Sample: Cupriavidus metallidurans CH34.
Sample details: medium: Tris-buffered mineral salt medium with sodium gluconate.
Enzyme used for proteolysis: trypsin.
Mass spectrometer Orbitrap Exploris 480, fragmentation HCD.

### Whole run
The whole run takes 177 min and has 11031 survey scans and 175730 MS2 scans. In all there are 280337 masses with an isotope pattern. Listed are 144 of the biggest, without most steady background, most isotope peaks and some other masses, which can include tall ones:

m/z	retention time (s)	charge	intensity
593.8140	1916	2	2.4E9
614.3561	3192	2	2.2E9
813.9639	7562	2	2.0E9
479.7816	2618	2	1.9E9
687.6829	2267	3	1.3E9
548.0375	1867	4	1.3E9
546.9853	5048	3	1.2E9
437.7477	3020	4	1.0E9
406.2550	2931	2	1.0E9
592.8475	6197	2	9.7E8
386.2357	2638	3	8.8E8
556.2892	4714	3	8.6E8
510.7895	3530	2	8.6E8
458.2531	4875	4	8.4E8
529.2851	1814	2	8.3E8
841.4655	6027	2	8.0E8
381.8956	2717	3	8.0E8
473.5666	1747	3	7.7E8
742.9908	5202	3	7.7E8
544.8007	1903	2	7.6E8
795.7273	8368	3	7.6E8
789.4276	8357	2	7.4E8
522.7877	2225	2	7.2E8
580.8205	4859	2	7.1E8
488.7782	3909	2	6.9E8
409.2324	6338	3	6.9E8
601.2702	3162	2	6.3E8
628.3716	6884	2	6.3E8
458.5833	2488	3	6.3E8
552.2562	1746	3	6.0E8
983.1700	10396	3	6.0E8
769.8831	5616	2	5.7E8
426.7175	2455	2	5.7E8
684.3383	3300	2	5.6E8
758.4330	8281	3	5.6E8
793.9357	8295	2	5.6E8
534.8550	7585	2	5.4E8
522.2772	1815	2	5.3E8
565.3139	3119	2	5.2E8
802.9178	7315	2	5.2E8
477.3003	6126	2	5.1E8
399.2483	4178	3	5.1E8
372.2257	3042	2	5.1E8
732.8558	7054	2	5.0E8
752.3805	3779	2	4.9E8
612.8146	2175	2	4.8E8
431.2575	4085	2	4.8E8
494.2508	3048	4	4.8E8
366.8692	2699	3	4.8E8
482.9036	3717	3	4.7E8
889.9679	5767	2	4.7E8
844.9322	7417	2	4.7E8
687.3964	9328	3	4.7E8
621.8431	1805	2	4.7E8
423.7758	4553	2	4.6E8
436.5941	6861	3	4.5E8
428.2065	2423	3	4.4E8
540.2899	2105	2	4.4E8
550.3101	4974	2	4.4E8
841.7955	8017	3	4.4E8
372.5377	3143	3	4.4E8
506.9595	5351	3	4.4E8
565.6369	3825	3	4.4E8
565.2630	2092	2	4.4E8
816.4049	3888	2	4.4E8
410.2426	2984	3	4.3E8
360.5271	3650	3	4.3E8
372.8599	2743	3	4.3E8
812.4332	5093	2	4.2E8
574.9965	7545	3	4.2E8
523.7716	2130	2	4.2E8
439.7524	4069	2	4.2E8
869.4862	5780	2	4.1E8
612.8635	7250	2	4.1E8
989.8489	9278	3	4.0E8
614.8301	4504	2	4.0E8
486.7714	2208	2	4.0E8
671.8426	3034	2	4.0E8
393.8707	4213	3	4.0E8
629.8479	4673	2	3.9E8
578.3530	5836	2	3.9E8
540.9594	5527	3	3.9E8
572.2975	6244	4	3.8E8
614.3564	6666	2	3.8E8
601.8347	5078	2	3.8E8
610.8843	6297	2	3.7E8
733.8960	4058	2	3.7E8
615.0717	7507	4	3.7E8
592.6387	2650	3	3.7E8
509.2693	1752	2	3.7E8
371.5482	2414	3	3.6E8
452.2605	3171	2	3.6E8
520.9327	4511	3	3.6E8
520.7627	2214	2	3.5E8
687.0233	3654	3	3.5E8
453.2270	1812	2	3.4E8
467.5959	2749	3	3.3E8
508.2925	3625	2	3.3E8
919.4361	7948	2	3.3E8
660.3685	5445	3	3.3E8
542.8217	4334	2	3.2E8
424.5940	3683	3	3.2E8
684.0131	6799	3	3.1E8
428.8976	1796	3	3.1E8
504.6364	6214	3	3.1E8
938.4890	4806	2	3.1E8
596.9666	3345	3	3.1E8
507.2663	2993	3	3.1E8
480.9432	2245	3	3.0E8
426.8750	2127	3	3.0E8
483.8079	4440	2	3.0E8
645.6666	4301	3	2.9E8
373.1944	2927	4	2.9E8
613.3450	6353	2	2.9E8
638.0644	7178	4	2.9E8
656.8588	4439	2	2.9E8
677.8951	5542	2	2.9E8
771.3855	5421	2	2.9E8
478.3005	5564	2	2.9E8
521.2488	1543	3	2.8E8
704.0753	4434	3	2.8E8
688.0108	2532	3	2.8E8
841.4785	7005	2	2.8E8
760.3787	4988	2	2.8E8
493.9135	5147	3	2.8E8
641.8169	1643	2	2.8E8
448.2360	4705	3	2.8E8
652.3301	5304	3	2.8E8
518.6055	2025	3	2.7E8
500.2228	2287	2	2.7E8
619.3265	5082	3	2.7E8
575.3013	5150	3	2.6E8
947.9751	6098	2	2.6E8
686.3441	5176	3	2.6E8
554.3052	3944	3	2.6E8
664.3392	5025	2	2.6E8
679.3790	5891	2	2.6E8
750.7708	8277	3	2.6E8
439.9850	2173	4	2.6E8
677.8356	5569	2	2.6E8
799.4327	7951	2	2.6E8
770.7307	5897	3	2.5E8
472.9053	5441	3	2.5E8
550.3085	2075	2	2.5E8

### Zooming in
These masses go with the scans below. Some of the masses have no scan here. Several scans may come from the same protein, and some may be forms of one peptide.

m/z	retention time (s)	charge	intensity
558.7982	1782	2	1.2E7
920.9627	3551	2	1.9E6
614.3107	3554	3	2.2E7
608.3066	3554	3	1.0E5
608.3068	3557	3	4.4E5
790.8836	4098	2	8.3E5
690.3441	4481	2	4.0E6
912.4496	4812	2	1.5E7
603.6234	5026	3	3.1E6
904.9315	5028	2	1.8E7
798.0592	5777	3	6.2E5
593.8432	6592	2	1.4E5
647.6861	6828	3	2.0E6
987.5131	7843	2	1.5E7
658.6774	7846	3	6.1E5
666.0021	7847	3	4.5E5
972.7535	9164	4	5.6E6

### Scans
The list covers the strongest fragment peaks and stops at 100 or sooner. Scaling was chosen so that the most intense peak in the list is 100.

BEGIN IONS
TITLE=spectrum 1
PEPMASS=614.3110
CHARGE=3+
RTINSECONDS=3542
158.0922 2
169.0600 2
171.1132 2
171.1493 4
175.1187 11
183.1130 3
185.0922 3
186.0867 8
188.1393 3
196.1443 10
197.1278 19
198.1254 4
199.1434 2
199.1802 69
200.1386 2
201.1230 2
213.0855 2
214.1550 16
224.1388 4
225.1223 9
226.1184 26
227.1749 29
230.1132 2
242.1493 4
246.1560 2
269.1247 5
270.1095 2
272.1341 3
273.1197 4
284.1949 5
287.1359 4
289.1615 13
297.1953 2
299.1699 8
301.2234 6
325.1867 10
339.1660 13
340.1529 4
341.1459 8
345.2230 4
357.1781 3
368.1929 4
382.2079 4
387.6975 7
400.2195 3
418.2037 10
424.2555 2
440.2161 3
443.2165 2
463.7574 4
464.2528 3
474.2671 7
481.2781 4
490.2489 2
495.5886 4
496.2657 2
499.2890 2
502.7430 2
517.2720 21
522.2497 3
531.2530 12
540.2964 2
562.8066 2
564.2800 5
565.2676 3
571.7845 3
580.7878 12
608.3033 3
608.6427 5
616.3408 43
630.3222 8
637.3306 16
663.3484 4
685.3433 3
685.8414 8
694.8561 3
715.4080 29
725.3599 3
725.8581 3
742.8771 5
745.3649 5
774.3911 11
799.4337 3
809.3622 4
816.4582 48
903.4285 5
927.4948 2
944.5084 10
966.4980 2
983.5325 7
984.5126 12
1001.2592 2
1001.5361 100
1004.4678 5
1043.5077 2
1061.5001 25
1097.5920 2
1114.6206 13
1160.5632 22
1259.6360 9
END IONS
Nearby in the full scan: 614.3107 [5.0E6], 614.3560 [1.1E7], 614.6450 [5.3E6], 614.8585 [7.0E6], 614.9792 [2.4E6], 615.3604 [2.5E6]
Sequence: QLDPQVVGTEHYEVAR
Match probability: 99%
Protein: ATP synthase subunit beta (atpD, Q1LHL0)
Labelled peaks: 175.1187: y1 +R; 246.1560: y2 +A; 345.2230: y3 +V; 474.2671: y4 +E; 637.3306: y5 +Y; 774.3911: y6 +H; 387.6975: y6²⁺; 903.4285: y7 +E; 502.7430: y8²⁺ +T; 1061.5001: y9 +G; 531.2530: y9²⁺; 1160.5632: y10 +V; 580.7878: y10²⁺; 1259.6360: y11 +V; 630.3222: y11²⁺; 742.8771: y13²⁺ +PQ; 495.5886: y13³⁺; 242.1493: b2 +QL; 357.1781: b3 +D; 158.0922: y1-NH3; 443.2165: y7-H2O²⁺; 522.2497: y9-H2O²⁺; 571.7845: y10-H2O²⁺; 685.3433: y12-H2O²⁺; 685.8414: y12-NH3²⁺; 224.1388: b2-H2O; 225.1223: b2-NH3; 339.1660: b3-H2O; 340.1529: b3-NH3; 564.2800: b5-H2O; 663.3484: b6-H2O; 214.1550: a2; 608.3033: precursor-H2O³⁺; 325.1867: internal PQV; 341.1459: internal DPQ; 424.2555: internal PQVV; 440.2161: internal DPQV; 481.2781: internal PQVVG; 608.6427: precursor-H2O³⁺+i
Apparently also in the isolation window: ILGQTVVVENR/2 at m/z 614.36, with 227.1749: b2; 284.1949: b3; 289.1615: y2; 418.2037: y3; 517.2720: y4; 616.3408: y5; 715.4080: y6; 816.4582: y7; 944.5084: y8; 1001.5361: y9; 1114.6206: y10

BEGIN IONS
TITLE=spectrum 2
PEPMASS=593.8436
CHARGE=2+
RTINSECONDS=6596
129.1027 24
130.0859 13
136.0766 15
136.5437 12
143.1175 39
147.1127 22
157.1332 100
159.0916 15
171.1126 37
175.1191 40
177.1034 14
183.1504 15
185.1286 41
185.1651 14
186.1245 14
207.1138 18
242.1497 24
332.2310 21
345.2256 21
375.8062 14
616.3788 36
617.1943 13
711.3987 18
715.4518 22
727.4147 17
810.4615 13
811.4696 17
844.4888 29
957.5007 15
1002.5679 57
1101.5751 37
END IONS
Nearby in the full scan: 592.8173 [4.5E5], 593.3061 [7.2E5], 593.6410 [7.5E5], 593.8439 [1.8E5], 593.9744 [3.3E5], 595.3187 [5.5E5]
Sequence: LAGTEVSALLGR
Match probability: 99%
Protein: ATP synthase subunit beta (atpD, Q1LHL0)
Labelled peaks: 175.1191: y1 +R; 345.2256: y3 +LG; 616.3788: y6 +SAL; 715.4518: y7 +V; 844.4888: y8 +E; 1002.5679: y10 +GT; 185.1286: b2 +LA; 242.1497: b3 +G; 157.1332: a2; 143.1175: internal LG-CO; 171.1126: internal LG

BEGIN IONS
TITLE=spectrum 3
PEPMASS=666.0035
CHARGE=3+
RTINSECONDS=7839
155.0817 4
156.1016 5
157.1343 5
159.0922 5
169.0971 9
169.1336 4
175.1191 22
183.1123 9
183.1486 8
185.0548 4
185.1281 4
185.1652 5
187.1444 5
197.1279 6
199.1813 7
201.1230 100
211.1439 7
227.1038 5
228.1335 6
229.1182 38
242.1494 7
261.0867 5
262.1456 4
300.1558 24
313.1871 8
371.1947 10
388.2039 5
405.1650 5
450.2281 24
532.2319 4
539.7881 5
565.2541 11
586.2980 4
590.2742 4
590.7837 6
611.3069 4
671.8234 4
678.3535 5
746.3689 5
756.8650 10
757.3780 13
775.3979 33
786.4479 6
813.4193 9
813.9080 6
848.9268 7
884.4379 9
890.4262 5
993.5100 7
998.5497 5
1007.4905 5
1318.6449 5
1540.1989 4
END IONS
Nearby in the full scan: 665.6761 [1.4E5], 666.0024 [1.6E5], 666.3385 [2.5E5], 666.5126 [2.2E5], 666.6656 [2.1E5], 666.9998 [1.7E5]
Sequence: DIAALGIYPAVDPLDSTSR plus a sodium ion in place of a proton (+21.982 Da), site not determined
Match probability: 90%
Protein: ATP synthase subunit beta (atpD, Q1LHL0)
Labelled peaks: 175.1191: y1 +R; 450.2281: y4 +STS; 565.2541: y5 +D; 678.3535: y6 +L; 775.3979: y7 +P; 388.2039: y7²⁺; 590.2742: y11²⁺; 671.8234: y12²⁺ +Y; 756.8650: y14²⁺ +GI; 813.4193: y15²⁺ +L; 848.9268: y16²⁺ +A; 884.4379: y17²⁺ +A; 229.1182: b2 +DI; 300.1558: b3 +A; 371.1947: b4 +A; 1318.6449: b13; 757.3780: y7-H2O; 201.1230: a2; 157.1343: internal IA-CO; 169.0971: internal PA; 183.1486: internal PL-CO; 185.1281: internal IA; 211.1439: internal PL; 242.1494: internal ALG; 313.1871: internal AALG

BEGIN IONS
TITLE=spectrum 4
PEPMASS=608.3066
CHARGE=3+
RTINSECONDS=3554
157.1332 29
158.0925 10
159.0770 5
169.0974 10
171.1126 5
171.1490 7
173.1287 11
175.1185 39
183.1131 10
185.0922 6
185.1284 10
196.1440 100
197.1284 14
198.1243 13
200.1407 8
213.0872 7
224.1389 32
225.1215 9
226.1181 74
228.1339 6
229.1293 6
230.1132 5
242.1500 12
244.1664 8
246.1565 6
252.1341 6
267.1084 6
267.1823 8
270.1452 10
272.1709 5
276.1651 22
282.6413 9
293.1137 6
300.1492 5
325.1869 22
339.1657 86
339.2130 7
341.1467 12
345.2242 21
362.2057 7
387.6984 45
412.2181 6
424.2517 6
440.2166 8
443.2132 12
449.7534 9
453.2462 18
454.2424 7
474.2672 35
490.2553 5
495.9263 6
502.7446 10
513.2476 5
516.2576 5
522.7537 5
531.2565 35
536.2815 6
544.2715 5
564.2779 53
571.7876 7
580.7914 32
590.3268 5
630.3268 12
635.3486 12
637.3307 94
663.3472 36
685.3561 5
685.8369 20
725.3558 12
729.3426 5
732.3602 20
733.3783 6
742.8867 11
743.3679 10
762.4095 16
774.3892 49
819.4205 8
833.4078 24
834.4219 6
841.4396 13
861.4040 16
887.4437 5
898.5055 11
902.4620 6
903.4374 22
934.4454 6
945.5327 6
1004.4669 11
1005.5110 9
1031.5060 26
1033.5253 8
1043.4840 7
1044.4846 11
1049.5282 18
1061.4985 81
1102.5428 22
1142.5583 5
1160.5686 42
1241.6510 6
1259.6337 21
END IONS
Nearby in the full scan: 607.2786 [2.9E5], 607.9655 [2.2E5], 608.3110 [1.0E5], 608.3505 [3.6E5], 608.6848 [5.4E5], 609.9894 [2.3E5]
Compared with scan 1, this peptide measures about 18.01 Da lighter. Shared peaks include scan 1's y8²⁺, y9, y9²⁺, y10, y10²⁺, y11, y11²⁺ and y13²⁺. Shifted by that mass: that scan's b3 to 339.1657.
Sequence: QLD[Dehydrated]PQVVGTEHYEVAR
Match probability: 90%
Protein: ATP synthase subunit beta (atpD, Q1LHL0)
Labelled peaks: 175.1185: y1 +R; 246.1565: y2 +A; 345.2242: y3 +V; 474.2672: y4 +E; 637.3307: y5 +Y; 774.3892: y6 +H; 387.6984: y6²⁺; 903.4374: y7 +E; 1004.4669: y8 +T; 502.7446: y8²⁺; 1061.4985: y9 +G; 531.2565: y9²⁺; 1160.5686: y10 +V; 580.7914: y10²⁺; 1259.6337: y11 +V; 630.3268: y11²⁺; 742.8867: y13²⁺ +PQ; 242.1500: b2 +QL; 339.1657: b3 +D[Dehydrated]; 564.2779: b5 +PQ; 663.3472: b6 +V; 762.4095: b7 +V; 1049.5282: b10 +GTE; 158.0925: y1-NH3; 229.1293: y2-NH3; 443.2132: y7-H2O²⁺; 1043.4840: y9-H2O; 1044.4846: y9-NH3; 1142.5583: y10-H2O; 571.7876: y10-H2O²⁺; 685.3561: y12-H2O²⁺; 685.8369: y12-NH3²⁺; 224.1389: b2-H2O; 225.1215: b2-NH3; 902.4620: b9-H2O; 1031.5060: b10-H2O; 536.2815: a5; 635.3486: a6; 159.0770: internal GT; 171.1126: internal VA; 198.1243: internal PQ-CO; 200.1407: internal QV-CO; 226.1181: internal PQ; 228.1339: internal QV; 267.1084: internal EH; 293.1137: internal YE; 325.1869: internal PQV

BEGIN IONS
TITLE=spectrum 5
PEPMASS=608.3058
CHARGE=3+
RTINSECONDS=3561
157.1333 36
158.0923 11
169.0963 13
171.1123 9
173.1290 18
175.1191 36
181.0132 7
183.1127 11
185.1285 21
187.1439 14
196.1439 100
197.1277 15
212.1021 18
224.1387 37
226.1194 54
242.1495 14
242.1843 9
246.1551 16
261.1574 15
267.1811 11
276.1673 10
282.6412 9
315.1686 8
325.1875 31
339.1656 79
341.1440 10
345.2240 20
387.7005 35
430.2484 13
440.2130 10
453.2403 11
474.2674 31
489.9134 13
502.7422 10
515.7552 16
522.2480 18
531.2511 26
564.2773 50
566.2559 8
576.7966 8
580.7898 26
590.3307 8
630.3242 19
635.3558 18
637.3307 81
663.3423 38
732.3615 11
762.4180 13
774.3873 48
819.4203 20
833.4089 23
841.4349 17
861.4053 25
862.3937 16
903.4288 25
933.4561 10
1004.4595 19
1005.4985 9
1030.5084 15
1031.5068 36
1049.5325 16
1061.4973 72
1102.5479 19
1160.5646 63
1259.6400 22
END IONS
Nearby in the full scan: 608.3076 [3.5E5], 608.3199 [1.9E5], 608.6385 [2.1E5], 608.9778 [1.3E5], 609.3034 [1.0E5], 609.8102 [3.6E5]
Same precursor as scan 4 and at about the same time. Recurring here: that scan's y7, y8²⁺, y9, y9²⁺, y10, y10²⁺, y11 and y11²⁺.
Sequence: QLD[Dehydrated]PQVVGTEHYEVAR
Match probability: 90%
Protein: ATP synthase subunit beta (atpD, Q1LHL0)
Labelled peaks: 175.1191: y1 +R; 246.1551: y2 +A; 345.2240: y3 +V; 474.2674: y4 +E; 637.3307: y5 +Y; 774.3873: y6 +H; 387.7005: y6²⁺; 903.4288: y7 +E; 502.7422: y8²⁺ +T; 1061.4973: y9 +G; 531.2511: y9²⁺; 1160.5646: y10 +V; 580.7898: y10²⁺; 1259.6400: y11 +V; 630.3242: y11²⁺; 242.1495: b2 +QL; 339.1656: b3 +D[Dehydrated]; 564.2773: b5 +PQ; 663.3423: b6 +V; 762.4180: b7 +V; 1049.5325: b10 +GTE; 158.0923: y1-NH3; 522.2480: y9-H2O²⁺; 224.1387: b2-H2O; 1031.5068: b10-H2O; 171.1123: internal VA; 226.1194: internal PQ; 325.1875: internal PQV

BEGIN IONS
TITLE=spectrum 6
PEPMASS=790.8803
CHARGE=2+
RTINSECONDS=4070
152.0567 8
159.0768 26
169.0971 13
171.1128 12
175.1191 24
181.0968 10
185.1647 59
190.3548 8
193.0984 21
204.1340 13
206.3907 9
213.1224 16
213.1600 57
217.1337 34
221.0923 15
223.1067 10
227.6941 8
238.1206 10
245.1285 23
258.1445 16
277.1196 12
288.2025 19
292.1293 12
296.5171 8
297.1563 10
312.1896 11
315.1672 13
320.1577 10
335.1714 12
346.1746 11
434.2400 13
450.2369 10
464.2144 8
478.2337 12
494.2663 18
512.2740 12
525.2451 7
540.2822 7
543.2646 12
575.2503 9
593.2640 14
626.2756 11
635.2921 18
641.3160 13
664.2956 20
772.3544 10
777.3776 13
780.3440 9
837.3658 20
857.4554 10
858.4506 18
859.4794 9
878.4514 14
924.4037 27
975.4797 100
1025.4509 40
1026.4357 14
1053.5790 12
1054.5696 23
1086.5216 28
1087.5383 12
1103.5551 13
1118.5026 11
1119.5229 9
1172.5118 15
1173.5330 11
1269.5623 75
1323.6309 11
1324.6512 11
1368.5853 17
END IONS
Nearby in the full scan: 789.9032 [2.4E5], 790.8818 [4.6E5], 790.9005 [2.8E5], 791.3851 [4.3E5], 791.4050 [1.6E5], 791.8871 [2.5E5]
Sequence: SAVGYQPTLAEEMGK
Match probability: 90%
Protein: ATP synthase subunit beta (atpD, Q1LHL0)
Labelled peaks: 204.1340: y2 +GK; 335.1714: y3 +M; 464.2144: y4 +E; 593.2640: y5 +E; 664.2956: y6 +A; 777.3776: y7 +L; 975.4797: y9 +PT; 1103.5551: y10 +Q; 1323.6309: y12 +GY; 159.0768: b2 +SA; 258.1445: b3 +V; 315.1672: b4 +G; 478.2337: b5 +Y; 575.2503: y5-H2O; 1086.5216: y10-NH3; 543.2646: y10-H2O²⁺; 297.1563: b4-H2O; 450.2369: a5; 312.1896: internal PTL; 320.1577: internal VGY; 512.2740: internal PTLAE; 641.3160: internal PTLAEE

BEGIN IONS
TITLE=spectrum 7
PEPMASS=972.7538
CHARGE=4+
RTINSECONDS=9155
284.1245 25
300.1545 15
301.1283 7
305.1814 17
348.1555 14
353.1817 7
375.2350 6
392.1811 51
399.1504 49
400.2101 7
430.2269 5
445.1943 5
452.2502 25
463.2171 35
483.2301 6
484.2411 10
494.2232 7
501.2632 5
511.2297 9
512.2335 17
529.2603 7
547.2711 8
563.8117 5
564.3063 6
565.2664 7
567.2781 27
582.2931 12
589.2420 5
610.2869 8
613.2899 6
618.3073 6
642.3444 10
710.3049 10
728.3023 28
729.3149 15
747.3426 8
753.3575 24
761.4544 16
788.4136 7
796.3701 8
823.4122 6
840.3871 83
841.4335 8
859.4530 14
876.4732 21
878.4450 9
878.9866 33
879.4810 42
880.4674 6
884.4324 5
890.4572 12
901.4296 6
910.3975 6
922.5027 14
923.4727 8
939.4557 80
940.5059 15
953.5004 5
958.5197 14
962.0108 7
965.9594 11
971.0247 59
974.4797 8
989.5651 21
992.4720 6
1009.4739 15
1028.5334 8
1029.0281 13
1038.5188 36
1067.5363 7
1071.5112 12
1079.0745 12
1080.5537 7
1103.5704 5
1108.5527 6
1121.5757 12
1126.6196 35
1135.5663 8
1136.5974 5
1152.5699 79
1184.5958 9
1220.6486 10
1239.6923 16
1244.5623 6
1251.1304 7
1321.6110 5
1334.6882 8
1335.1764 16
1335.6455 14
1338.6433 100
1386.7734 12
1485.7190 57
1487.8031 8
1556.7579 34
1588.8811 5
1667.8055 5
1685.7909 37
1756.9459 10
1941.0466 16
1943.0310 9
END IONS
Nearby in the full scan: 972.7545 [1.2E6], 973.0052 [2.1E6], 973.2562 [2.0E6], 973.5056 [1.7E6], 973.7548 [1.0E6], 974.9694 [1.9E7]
Sequence: TGSITSIQAVYVPADDLTDPSPATTFLHLDSTVVLSR
Match probability: 99%
Protein: ATP synthase subunit beta (atpD, Q1LHL0)
Labelled peaks: 375.2350: y3 +LSR; 761.4544: y7; 876.4732: y8 +D; 989.5651: y9 +L; 1126.6196: y10 +H; 563.8117: y10²⁺; 1239.6923: y11 +L; 1386.7734: y12 +F; 1487.8031: y13 +T; 1588.8811: y14 +T; 1756.9459: y16 +PA; 878.9866: y16²⁺; 922.5027: y17²⁺ +S; 1941.0466: y18 +P; 971.0247: y18²⁺; 1028.5334: y19²⁺ +D; 1079.0745: y20²⁺ +T; 1334.6882: y25²⁺; 547.2711: b6; 788.4136: b8 +IQ; 859.4530: b9 +A; 958.5197: b10 +V; 1121.5757: b11 +Y; 1220.6486: b12 +V; 430.2269: y8-NH3²⁺; 962.0108: y18-H2O²⁺; 1184.5958: y22-NH3²⁺; 529.2603: b6-H2O; 642.3444: b7-H2O; 841.4335: b9-H2O; 940.5059: b10-H2O; 1103.5704: b11-H2O; 284.1245: internal PAD; 353.1817: internal PSPA; 399.1504: internal PADD; 445.1943: internal DDLT; 512.2335: internal PADDL; 879.4810: y16²⁺+i; 1029.0281: y19²⁺+i

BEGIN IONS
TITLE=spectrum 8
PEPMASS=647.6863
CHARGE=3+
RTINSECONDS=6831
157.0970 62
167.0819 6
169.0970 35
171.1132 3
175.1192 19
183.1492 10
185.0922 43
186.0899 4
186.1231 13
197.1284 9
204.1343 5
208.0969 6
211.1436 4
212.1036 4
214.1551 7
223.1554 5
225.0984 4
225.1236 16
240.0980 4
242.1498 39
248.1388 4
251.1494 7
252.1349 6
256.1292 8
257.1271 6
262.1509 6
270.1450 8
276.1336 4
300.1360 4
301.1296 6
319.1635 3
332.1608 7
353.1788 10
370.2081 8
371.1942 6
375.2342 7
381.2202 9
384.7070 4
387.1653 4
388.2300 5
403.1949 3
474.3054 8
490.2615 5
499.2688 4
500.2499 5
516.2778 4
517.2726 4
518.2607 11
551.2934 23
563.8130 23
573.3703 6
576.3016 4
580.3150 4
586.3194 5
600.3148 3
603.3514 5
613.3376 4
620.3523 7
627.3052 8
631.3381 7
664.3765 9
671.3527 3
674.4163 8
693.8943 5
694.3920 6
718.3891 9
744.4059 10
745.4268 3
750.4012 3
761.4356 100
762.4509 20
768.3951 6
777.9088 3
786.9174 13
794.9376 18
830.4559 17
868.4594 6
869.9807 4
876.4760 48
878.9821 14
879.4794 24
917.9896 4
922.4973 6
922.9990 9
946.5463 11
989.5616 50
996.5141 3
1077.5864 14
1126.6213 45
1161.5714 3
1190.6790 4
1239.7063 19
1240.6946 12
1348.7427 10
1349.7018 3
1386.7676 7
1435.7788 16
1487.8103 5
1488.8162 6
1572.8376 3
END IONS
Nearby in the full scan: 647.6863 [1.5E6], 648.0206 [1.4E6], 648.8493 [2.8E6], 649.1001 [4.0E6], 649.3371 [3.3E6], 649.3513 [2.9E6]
Relative to scan 7, the neutral mass is about 1946.95 Da lighter. Recurring here: scan 7's y9, y10, y10²⁺, y11, y12, y13, y16²⁺ and y17²⁺.
Sequence: PSPATTFLHLDSTVVLSR
Match probability: 99%
Protein: ATP synthase subunit beta (atpD, Q1LHL0)
Labelled peaks: 175.1192: y1 +R; 262.1509: y2 +S; 375.2342: y3 +L; 474.3054: y4 +V; 573.3703: y5 +V; 674.4163: y6 +T; 876.4760: y8 +DS; 989.5616: y9 +L; 1126.6213: y10 +H; 563.8130: y10²⁺; 1239.7063: y11 +L; 620.3523: y11²⁺; 1386.7676: y12 +F; 693.8943: y12²⁺; 1487.8103: y13 +T; 744.4059: y13²⁺; 794.9376: y14²⁺ +T; 830.4559: y15²⁺ +A; 878.9821: y16²⁺ +P; 586.3194: y16³⁺; 922.4973: y17²⁺ +S; 185.0922: b2 +PS; 353.1788: b4 +PA; 869.9807: y16-H2O²⁺; 167.0819: b2-H2O; 157.0970: a2; 169.0970: internal PA; 223.1554: internal LH-CO; 251.1494: internal LH; 252.1349: internal PAT-H2O; 256.1292: internal SPA; 270.1450: internal PAT; 371.1942: internal PATT; 499.2688: internal TFLH; 518.2607: internal PATTF; 694.3920: y12²⁺+i; 879.4794: y16²⁺+i; 922.9990: y17²⁺+i; 1488.8162: y13+i

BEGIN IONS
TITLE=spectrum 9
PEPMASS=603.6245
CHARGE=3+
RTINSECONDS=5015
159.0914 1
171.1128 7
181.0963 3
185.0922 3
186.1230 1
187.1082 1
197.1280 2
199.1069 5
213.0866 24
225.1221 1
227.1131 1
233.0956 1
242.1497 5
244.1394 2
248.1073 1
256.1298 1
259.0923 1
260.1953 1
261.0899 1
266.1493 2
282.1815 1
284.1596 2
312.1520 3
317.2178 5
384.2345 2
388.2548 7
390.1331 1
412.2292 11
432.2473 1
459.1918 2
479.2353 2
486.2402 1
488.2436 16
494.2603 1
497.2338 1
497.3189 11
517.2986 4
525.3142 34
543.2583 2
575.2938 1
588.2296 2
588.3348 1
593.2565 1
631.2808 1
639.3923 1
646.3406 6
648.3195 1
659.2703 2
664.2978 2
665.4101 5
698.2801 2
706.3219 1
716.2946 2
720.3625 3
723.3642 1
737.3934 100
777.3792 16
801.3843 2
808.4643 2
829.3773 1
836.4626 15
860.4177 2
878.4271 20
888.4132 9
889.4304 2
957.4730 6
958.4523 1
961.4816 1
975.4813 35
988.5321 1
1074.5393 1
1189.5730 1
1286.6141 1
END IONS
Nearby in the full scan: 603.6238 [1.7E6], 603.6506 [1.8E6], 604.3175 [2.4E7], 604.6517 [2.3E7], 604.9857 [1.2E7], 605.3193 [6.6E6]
Compared with scan 6, the neutral mass is about 228.11 Da heavier. Shared peaks include that scan's y5, y6, y7 and y9. Moved by the same mass: that scan's b3 to 486.2402 (b5 here).
Sequence: MPSAVGYQPTLAEEMGK
Match probability: 99%
Protein: ATP synthase subunit beta (atpD, Q1LHL0)
Labelled peaks: 593.2565: y5; 664.2978: y6 +A; 777.3792: y7 +L; 878.4271: y8 +T; 975.4813: y9 +P; 488.2436: y9²⁺; 486.2402: b5; 543.2583: b6 +G; 706.3219: b7 +Y; 186.1230: y2-H2O; 187.1082: y2-NH3; 860.4177: y8-H2O; 957.4730: y9-H2O; 958.4523: y9-NH3; 479.2353: y9-H2O²⁺; 256.1298: internal PSA; 390.1331: internal EEM

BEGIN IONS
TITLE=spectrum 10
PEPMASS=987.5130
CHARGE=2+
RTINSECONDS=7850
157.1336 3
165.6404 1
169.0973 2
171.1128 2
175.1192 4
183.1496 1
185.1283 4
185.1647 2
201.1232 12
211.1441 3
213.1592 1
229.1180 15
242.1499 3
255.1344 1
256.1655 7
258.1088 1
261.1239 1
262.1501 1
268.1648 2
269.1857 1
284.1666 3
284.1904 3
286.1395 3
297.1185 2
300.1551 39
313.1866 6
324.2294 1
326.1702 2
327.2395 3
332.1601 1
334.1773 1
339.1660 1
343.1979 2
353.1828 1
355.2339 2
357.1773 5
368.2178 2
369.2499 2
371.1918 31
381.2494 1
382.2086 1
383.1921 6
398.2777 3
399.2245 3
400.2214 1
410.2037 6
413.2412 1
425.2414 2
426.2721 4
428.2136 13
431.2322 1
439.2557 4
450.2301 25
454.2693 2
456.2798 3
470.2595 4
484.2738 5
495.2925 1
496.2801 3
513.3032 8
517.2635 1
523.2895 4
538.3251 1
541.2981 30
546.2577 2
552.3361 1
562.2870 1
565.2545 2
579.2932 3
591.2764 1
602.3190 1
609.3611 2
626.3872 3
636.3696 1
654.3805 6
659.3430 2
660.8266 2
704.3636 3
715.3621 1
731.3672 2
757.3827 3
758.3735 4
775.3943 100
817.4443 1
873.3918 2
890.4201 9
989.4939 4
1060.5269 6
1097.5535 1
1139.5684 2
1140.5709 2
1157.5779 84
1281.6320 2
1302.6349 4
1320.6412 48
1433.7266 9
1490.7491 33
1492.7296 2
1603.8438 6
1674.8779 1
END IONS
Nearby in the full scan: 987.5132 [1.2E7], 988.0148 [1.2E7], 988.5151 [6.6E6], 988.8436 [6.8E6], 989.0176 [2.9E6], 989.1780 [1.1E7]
Against scan 3, this peptide measures about 21.98 Da lighter. The peaks in common include that scan's b2, b3, b4, y1, y4, y5 and y7. Shifted by that mass, divided by the ion's charge: scan 3's y11²⁺ to 579.2932, y12²⁺ to 660.8266.
Sequence: DIAALGIYPAVDPLDSTSR
Match probability: 99%
Protein: ATP synthase subunit beta (atpD, Q1LHL0)
Labelled peaks: 175.1192: y1 +R; 262.1501: y2 +S; 450.2301: y4 +ST; 565.2545: y5 +D; 775.3943: y7 +PL; 890.4201: y8 +D; 989.4939: y9 +V; 1060.5269: y10 +A; 1157.5779: y11 +P; 579.2932: y11²⁺; 1320.6412: y12 +Y; 660.8266: y12²⁺; 1433.7266: y13 +I; 1490.7491: y14 +G; 1603.8438: y15 +L; 1674.8779: y16 +A; 229.1180: b2 +DI; 300.1551: b3 +A; 371.1918: b4 +A; 484.2738: b5 +L; 541.2981: b6 +G; 654.3805: b7 +I; 817.4443: b8 +Y; 757.3827: y7-H2O; 758.3735: y7-NH3; 873.3918: y8-NH3; 1139.5684: y11-H2O; 1302.6349: y12-H2O; 353.1828: b4-H2O; 523.2895: b6-H2O; 636.3696: b7-H2O; 201.1232: a2; 343.1979: a4; 456.2798: a5; 513.3032: a6; 626.3872: a7; 157.1336: internal IA-CO; 169.0973: internal PA; 171.1128: internal LG; 183.1496: internal PL-CO; 185.1283: internal IA; 211.1441: internal PL; 242.1499: internal ALG; 256.1655: internal IAA; 261.1239: internal YP; 268.1648: internal PAV; 286.1395: internal AVD; 313.1866: internal AALG; 326.1702: internal DPL; 332.1601: internal YPA; 334.1773: internal GIY; 355.2339: internal ALGI; 369.2499: internal IAAL; 383.1921: internal PAVD; 425.2414: internal VDPL; 1140.5709: y11-H2O+i

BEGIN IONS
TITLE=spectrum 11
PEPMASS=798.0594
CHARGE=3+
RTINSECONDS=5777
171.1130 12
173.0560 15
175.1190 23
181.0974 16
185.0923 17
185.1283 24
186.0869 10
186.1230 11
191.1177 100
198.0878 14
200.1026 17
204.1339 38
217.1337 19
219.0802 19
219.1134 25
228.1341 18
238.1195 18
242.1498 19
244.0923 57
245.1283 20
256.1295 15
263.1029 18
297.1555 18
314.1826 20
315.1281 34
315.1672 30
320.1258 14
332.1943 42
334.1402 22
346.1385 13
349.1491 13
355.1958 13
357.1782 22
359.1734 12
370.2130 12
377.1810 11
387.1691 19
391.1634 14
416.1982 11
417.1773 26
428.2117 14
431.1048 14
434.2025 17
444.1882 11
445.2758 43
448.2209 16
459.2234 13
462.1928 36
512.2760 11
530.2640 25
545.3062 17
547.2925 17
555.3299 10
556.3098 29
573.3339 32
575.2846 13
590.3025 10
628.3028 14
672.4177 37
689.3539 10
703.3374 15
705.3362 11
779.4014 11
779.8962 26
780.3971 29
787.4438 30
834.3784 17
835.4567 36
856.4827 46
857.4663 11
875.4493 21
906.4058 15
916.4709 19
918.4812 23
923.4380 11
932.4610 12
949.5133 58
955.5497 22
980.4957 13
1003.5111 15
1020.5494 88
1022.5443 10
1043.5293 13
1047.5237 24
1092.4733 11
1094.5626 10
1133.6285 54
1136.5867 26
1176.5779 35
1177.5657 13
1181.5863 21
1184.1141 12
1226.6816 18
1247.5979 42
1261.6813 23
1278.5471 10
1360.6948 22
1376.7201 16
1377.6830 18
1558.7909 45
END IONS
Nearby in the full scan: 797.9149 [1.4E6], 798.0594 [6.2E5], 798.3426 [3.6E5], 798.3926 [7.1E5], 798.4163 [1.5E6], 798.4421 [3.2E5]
Against scan 9, the neutral mass is about 583.30 Da heavier. Shifted by that mass, divided by the ion's charge: scan 9's y5 to 1176.5779 (y9 here), y6 to 1247.5979 (y10 here), y7 to 1360.6948 (y11 here), y9 to 1558.7909 (y13 here), y9²⁺ to 779.8962 (y13²⁺ here).
Sequence: MPSAVGYQPTLAEEMGK[Carbamidomethyl]LQER
Match probability: 90%
Protein: ATP synthase subunit beta (atpD, Q1LHL0)
Labelled peaks: 175.1190: y1 +R; 545.3062: y4 +LQE; 787.4438: y6 +GK[Carbamidomethyl]; 918.4812: y7 +M; 1047.5237: y8 +E; 1176.5779: y9 +E; 1247.5979: y10 +A; 1360.6948: y11 +L; 1558.7909: y13 +PT; 779.8962: y13²⁺; 1003.5111: y17²⁺; 387.1691: b4; 834.3784: b8; 916.4709: y15-H2O²⁺; 359.1734: a4; 780.3971: y13²⁺+i

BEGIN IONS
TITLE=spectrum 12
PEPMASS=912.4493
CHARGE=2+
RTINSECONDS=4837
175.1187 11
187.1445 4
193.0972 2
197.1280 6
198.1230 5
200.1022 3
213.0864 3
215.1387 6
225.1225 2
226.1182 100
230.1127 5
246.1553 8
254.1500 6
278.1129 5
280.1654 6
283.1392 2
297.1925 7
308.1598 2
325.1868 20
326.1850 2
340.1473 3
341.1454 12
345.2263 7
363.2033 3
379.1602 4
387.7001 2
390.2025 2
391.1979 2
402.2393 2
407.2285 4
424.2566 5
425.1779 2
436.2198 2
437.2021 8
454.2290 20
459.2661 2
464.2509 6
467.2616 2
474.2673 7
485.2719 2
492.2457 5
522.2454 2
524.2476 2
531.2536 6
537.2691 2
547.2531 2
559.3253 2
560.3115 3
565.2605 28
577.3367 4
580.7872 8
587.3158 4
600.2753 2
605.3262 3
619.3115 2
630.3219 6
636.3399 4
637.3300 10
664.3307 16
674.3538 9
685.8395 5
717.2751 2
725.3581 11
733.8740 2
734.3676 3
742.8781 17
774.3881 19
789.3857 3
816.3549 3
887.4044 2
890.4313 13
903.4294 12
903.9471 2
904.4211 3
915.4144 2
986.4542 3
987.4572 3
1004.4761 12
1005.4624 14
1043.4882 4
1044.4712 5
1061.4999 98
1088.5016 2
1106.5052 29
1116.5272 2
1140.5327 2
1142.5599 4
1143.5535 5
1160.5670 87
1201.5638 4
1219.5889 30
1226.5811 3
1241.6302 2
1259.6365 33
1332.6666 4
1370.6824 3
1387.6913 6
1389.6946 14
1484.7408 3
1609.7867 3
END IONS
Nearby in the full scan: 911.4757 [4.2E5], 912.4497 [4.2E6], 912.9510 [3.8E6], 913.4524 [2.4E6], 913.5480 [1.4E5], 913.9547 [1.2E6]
Compared with scan 1, this peptide measures about 17.03 Da lighter. The peaks in common include that scan's y7, y9, y9²⁺, y10, y10²⁺, y11, y11²⁺ and y13²⁺. Shifted by that mass: that scan's b2 to 225.1225, b3 to 340.1473.
Sequence: [Gln->pyro-Glu]-QLDPQVVGTEHYEVAR
Match probability: 99%
Protein: ATP synthase subunit beta (atpD, Q1LHL0)
Labelled peaks: 175.1187: y1 +R; 246.1553: y2 +A; 345.2263: y3 +V; 474.2673: y4 +E; 637.3300: y5 +Y; 774.3881: y6 +H; 903.4294: y7 +E; 1004.4761: y8 +T; 1061.4999: y9 +G; 531.2536: y9²⁺; 1160.5670: y10 +V; 580.7872: y10²⁺; 1259.6365: y11 +V; 630.3219: y11²⁺; 1387.6913: y12 +Q; 1484.7408: y13 +P; 742.8781: y13²⁺; 225.1225: b2 +[Gln->pyro-Glu]-QL; 340.1473: b3 +D; 437.2021: b4 +P; 565.2605: b5 +Q; 664.3307: b6 +V; 987.4572: y8-NH3; 1043.4882: y9-H2O; 1044.4712: y9-NH3; 522.2454: y9-H2O²⁺; 1142.5599: y10-H2O; 1241.6302: y11-H2O; 685.8395: y12-NH3²⁺; 733.8740: y13-H2O²⁺; 734.3676: y13-NH3²⁺; 547.2531: b5-H2O; 197.1280: a2; 537.2691: a5; 198.1230: internal PQ-CO; 213.0864: internal DP; 226.1182: internal PQ; 325.1868: internal PQV; 341.1454: internal DPQ; 424.2566: internal PQVV; 425.1779: internal GTEH; 454.2290: internal LDPQ; 1143.5535: y10-H2O+i

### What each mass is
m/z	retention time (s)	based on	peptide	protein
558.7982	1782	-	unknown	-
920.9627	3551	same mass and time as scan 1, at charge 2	QLDPQVVGTEHYEVAR	atpD
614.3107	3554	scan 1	QLDPQVVGTEHYEVAR	atpD
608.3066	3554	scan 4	QLD[Dehydrated]PQVVGTEHYEVAR	atpD
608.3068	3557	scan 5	QLD[Dehydrated]PQVVGTEHYEVAR	atpD
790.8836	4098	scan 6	SAVGYQPTLAEEMGK	atpD
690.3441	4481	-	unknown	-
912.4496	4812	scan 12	[Gln->pyro-Glu]-QLDPQVVGTEHYEVAR	atpD
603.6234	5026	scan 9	MPSAVGYQPTLAEEMGK	atpD
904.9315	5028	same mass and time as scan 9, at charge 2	MPSAVGYQPTLAEEMGK	atpD
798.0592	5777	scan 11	MPSAVGYQPTLAEEMGK[Carbamidomethyl]LQER	atpD
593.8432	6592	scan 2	LAGTEVSALLGR	atpD
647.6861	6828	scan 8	PSPATTFLHLDSTVVLSR	atpD
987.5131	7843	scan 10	DIAALGIYPAVDPLDSTSR	atpD
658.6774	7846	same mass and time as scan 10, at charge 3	DIAALGIYPAVDPLDSTSR	atpD
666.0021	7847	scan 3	DIAALGIYPAVDPLDSTSR with a sodium ion in place of a proton (+21.982 Da) (unlocalised)	atpD
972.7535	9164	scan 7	TGSITSIQAVYVPADDLTDPSPATTFLHLDSTVVLSR	atpD

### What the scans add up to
- Scans 1, 2, 3, 4, 5, 6, 7, 8, 9, 10, 11 and 12: 8 peptides of ATP synthase subunit beta (atpD, Q1LHL0). These scans cover residues 256-288 and 294-365 of its 467 residues.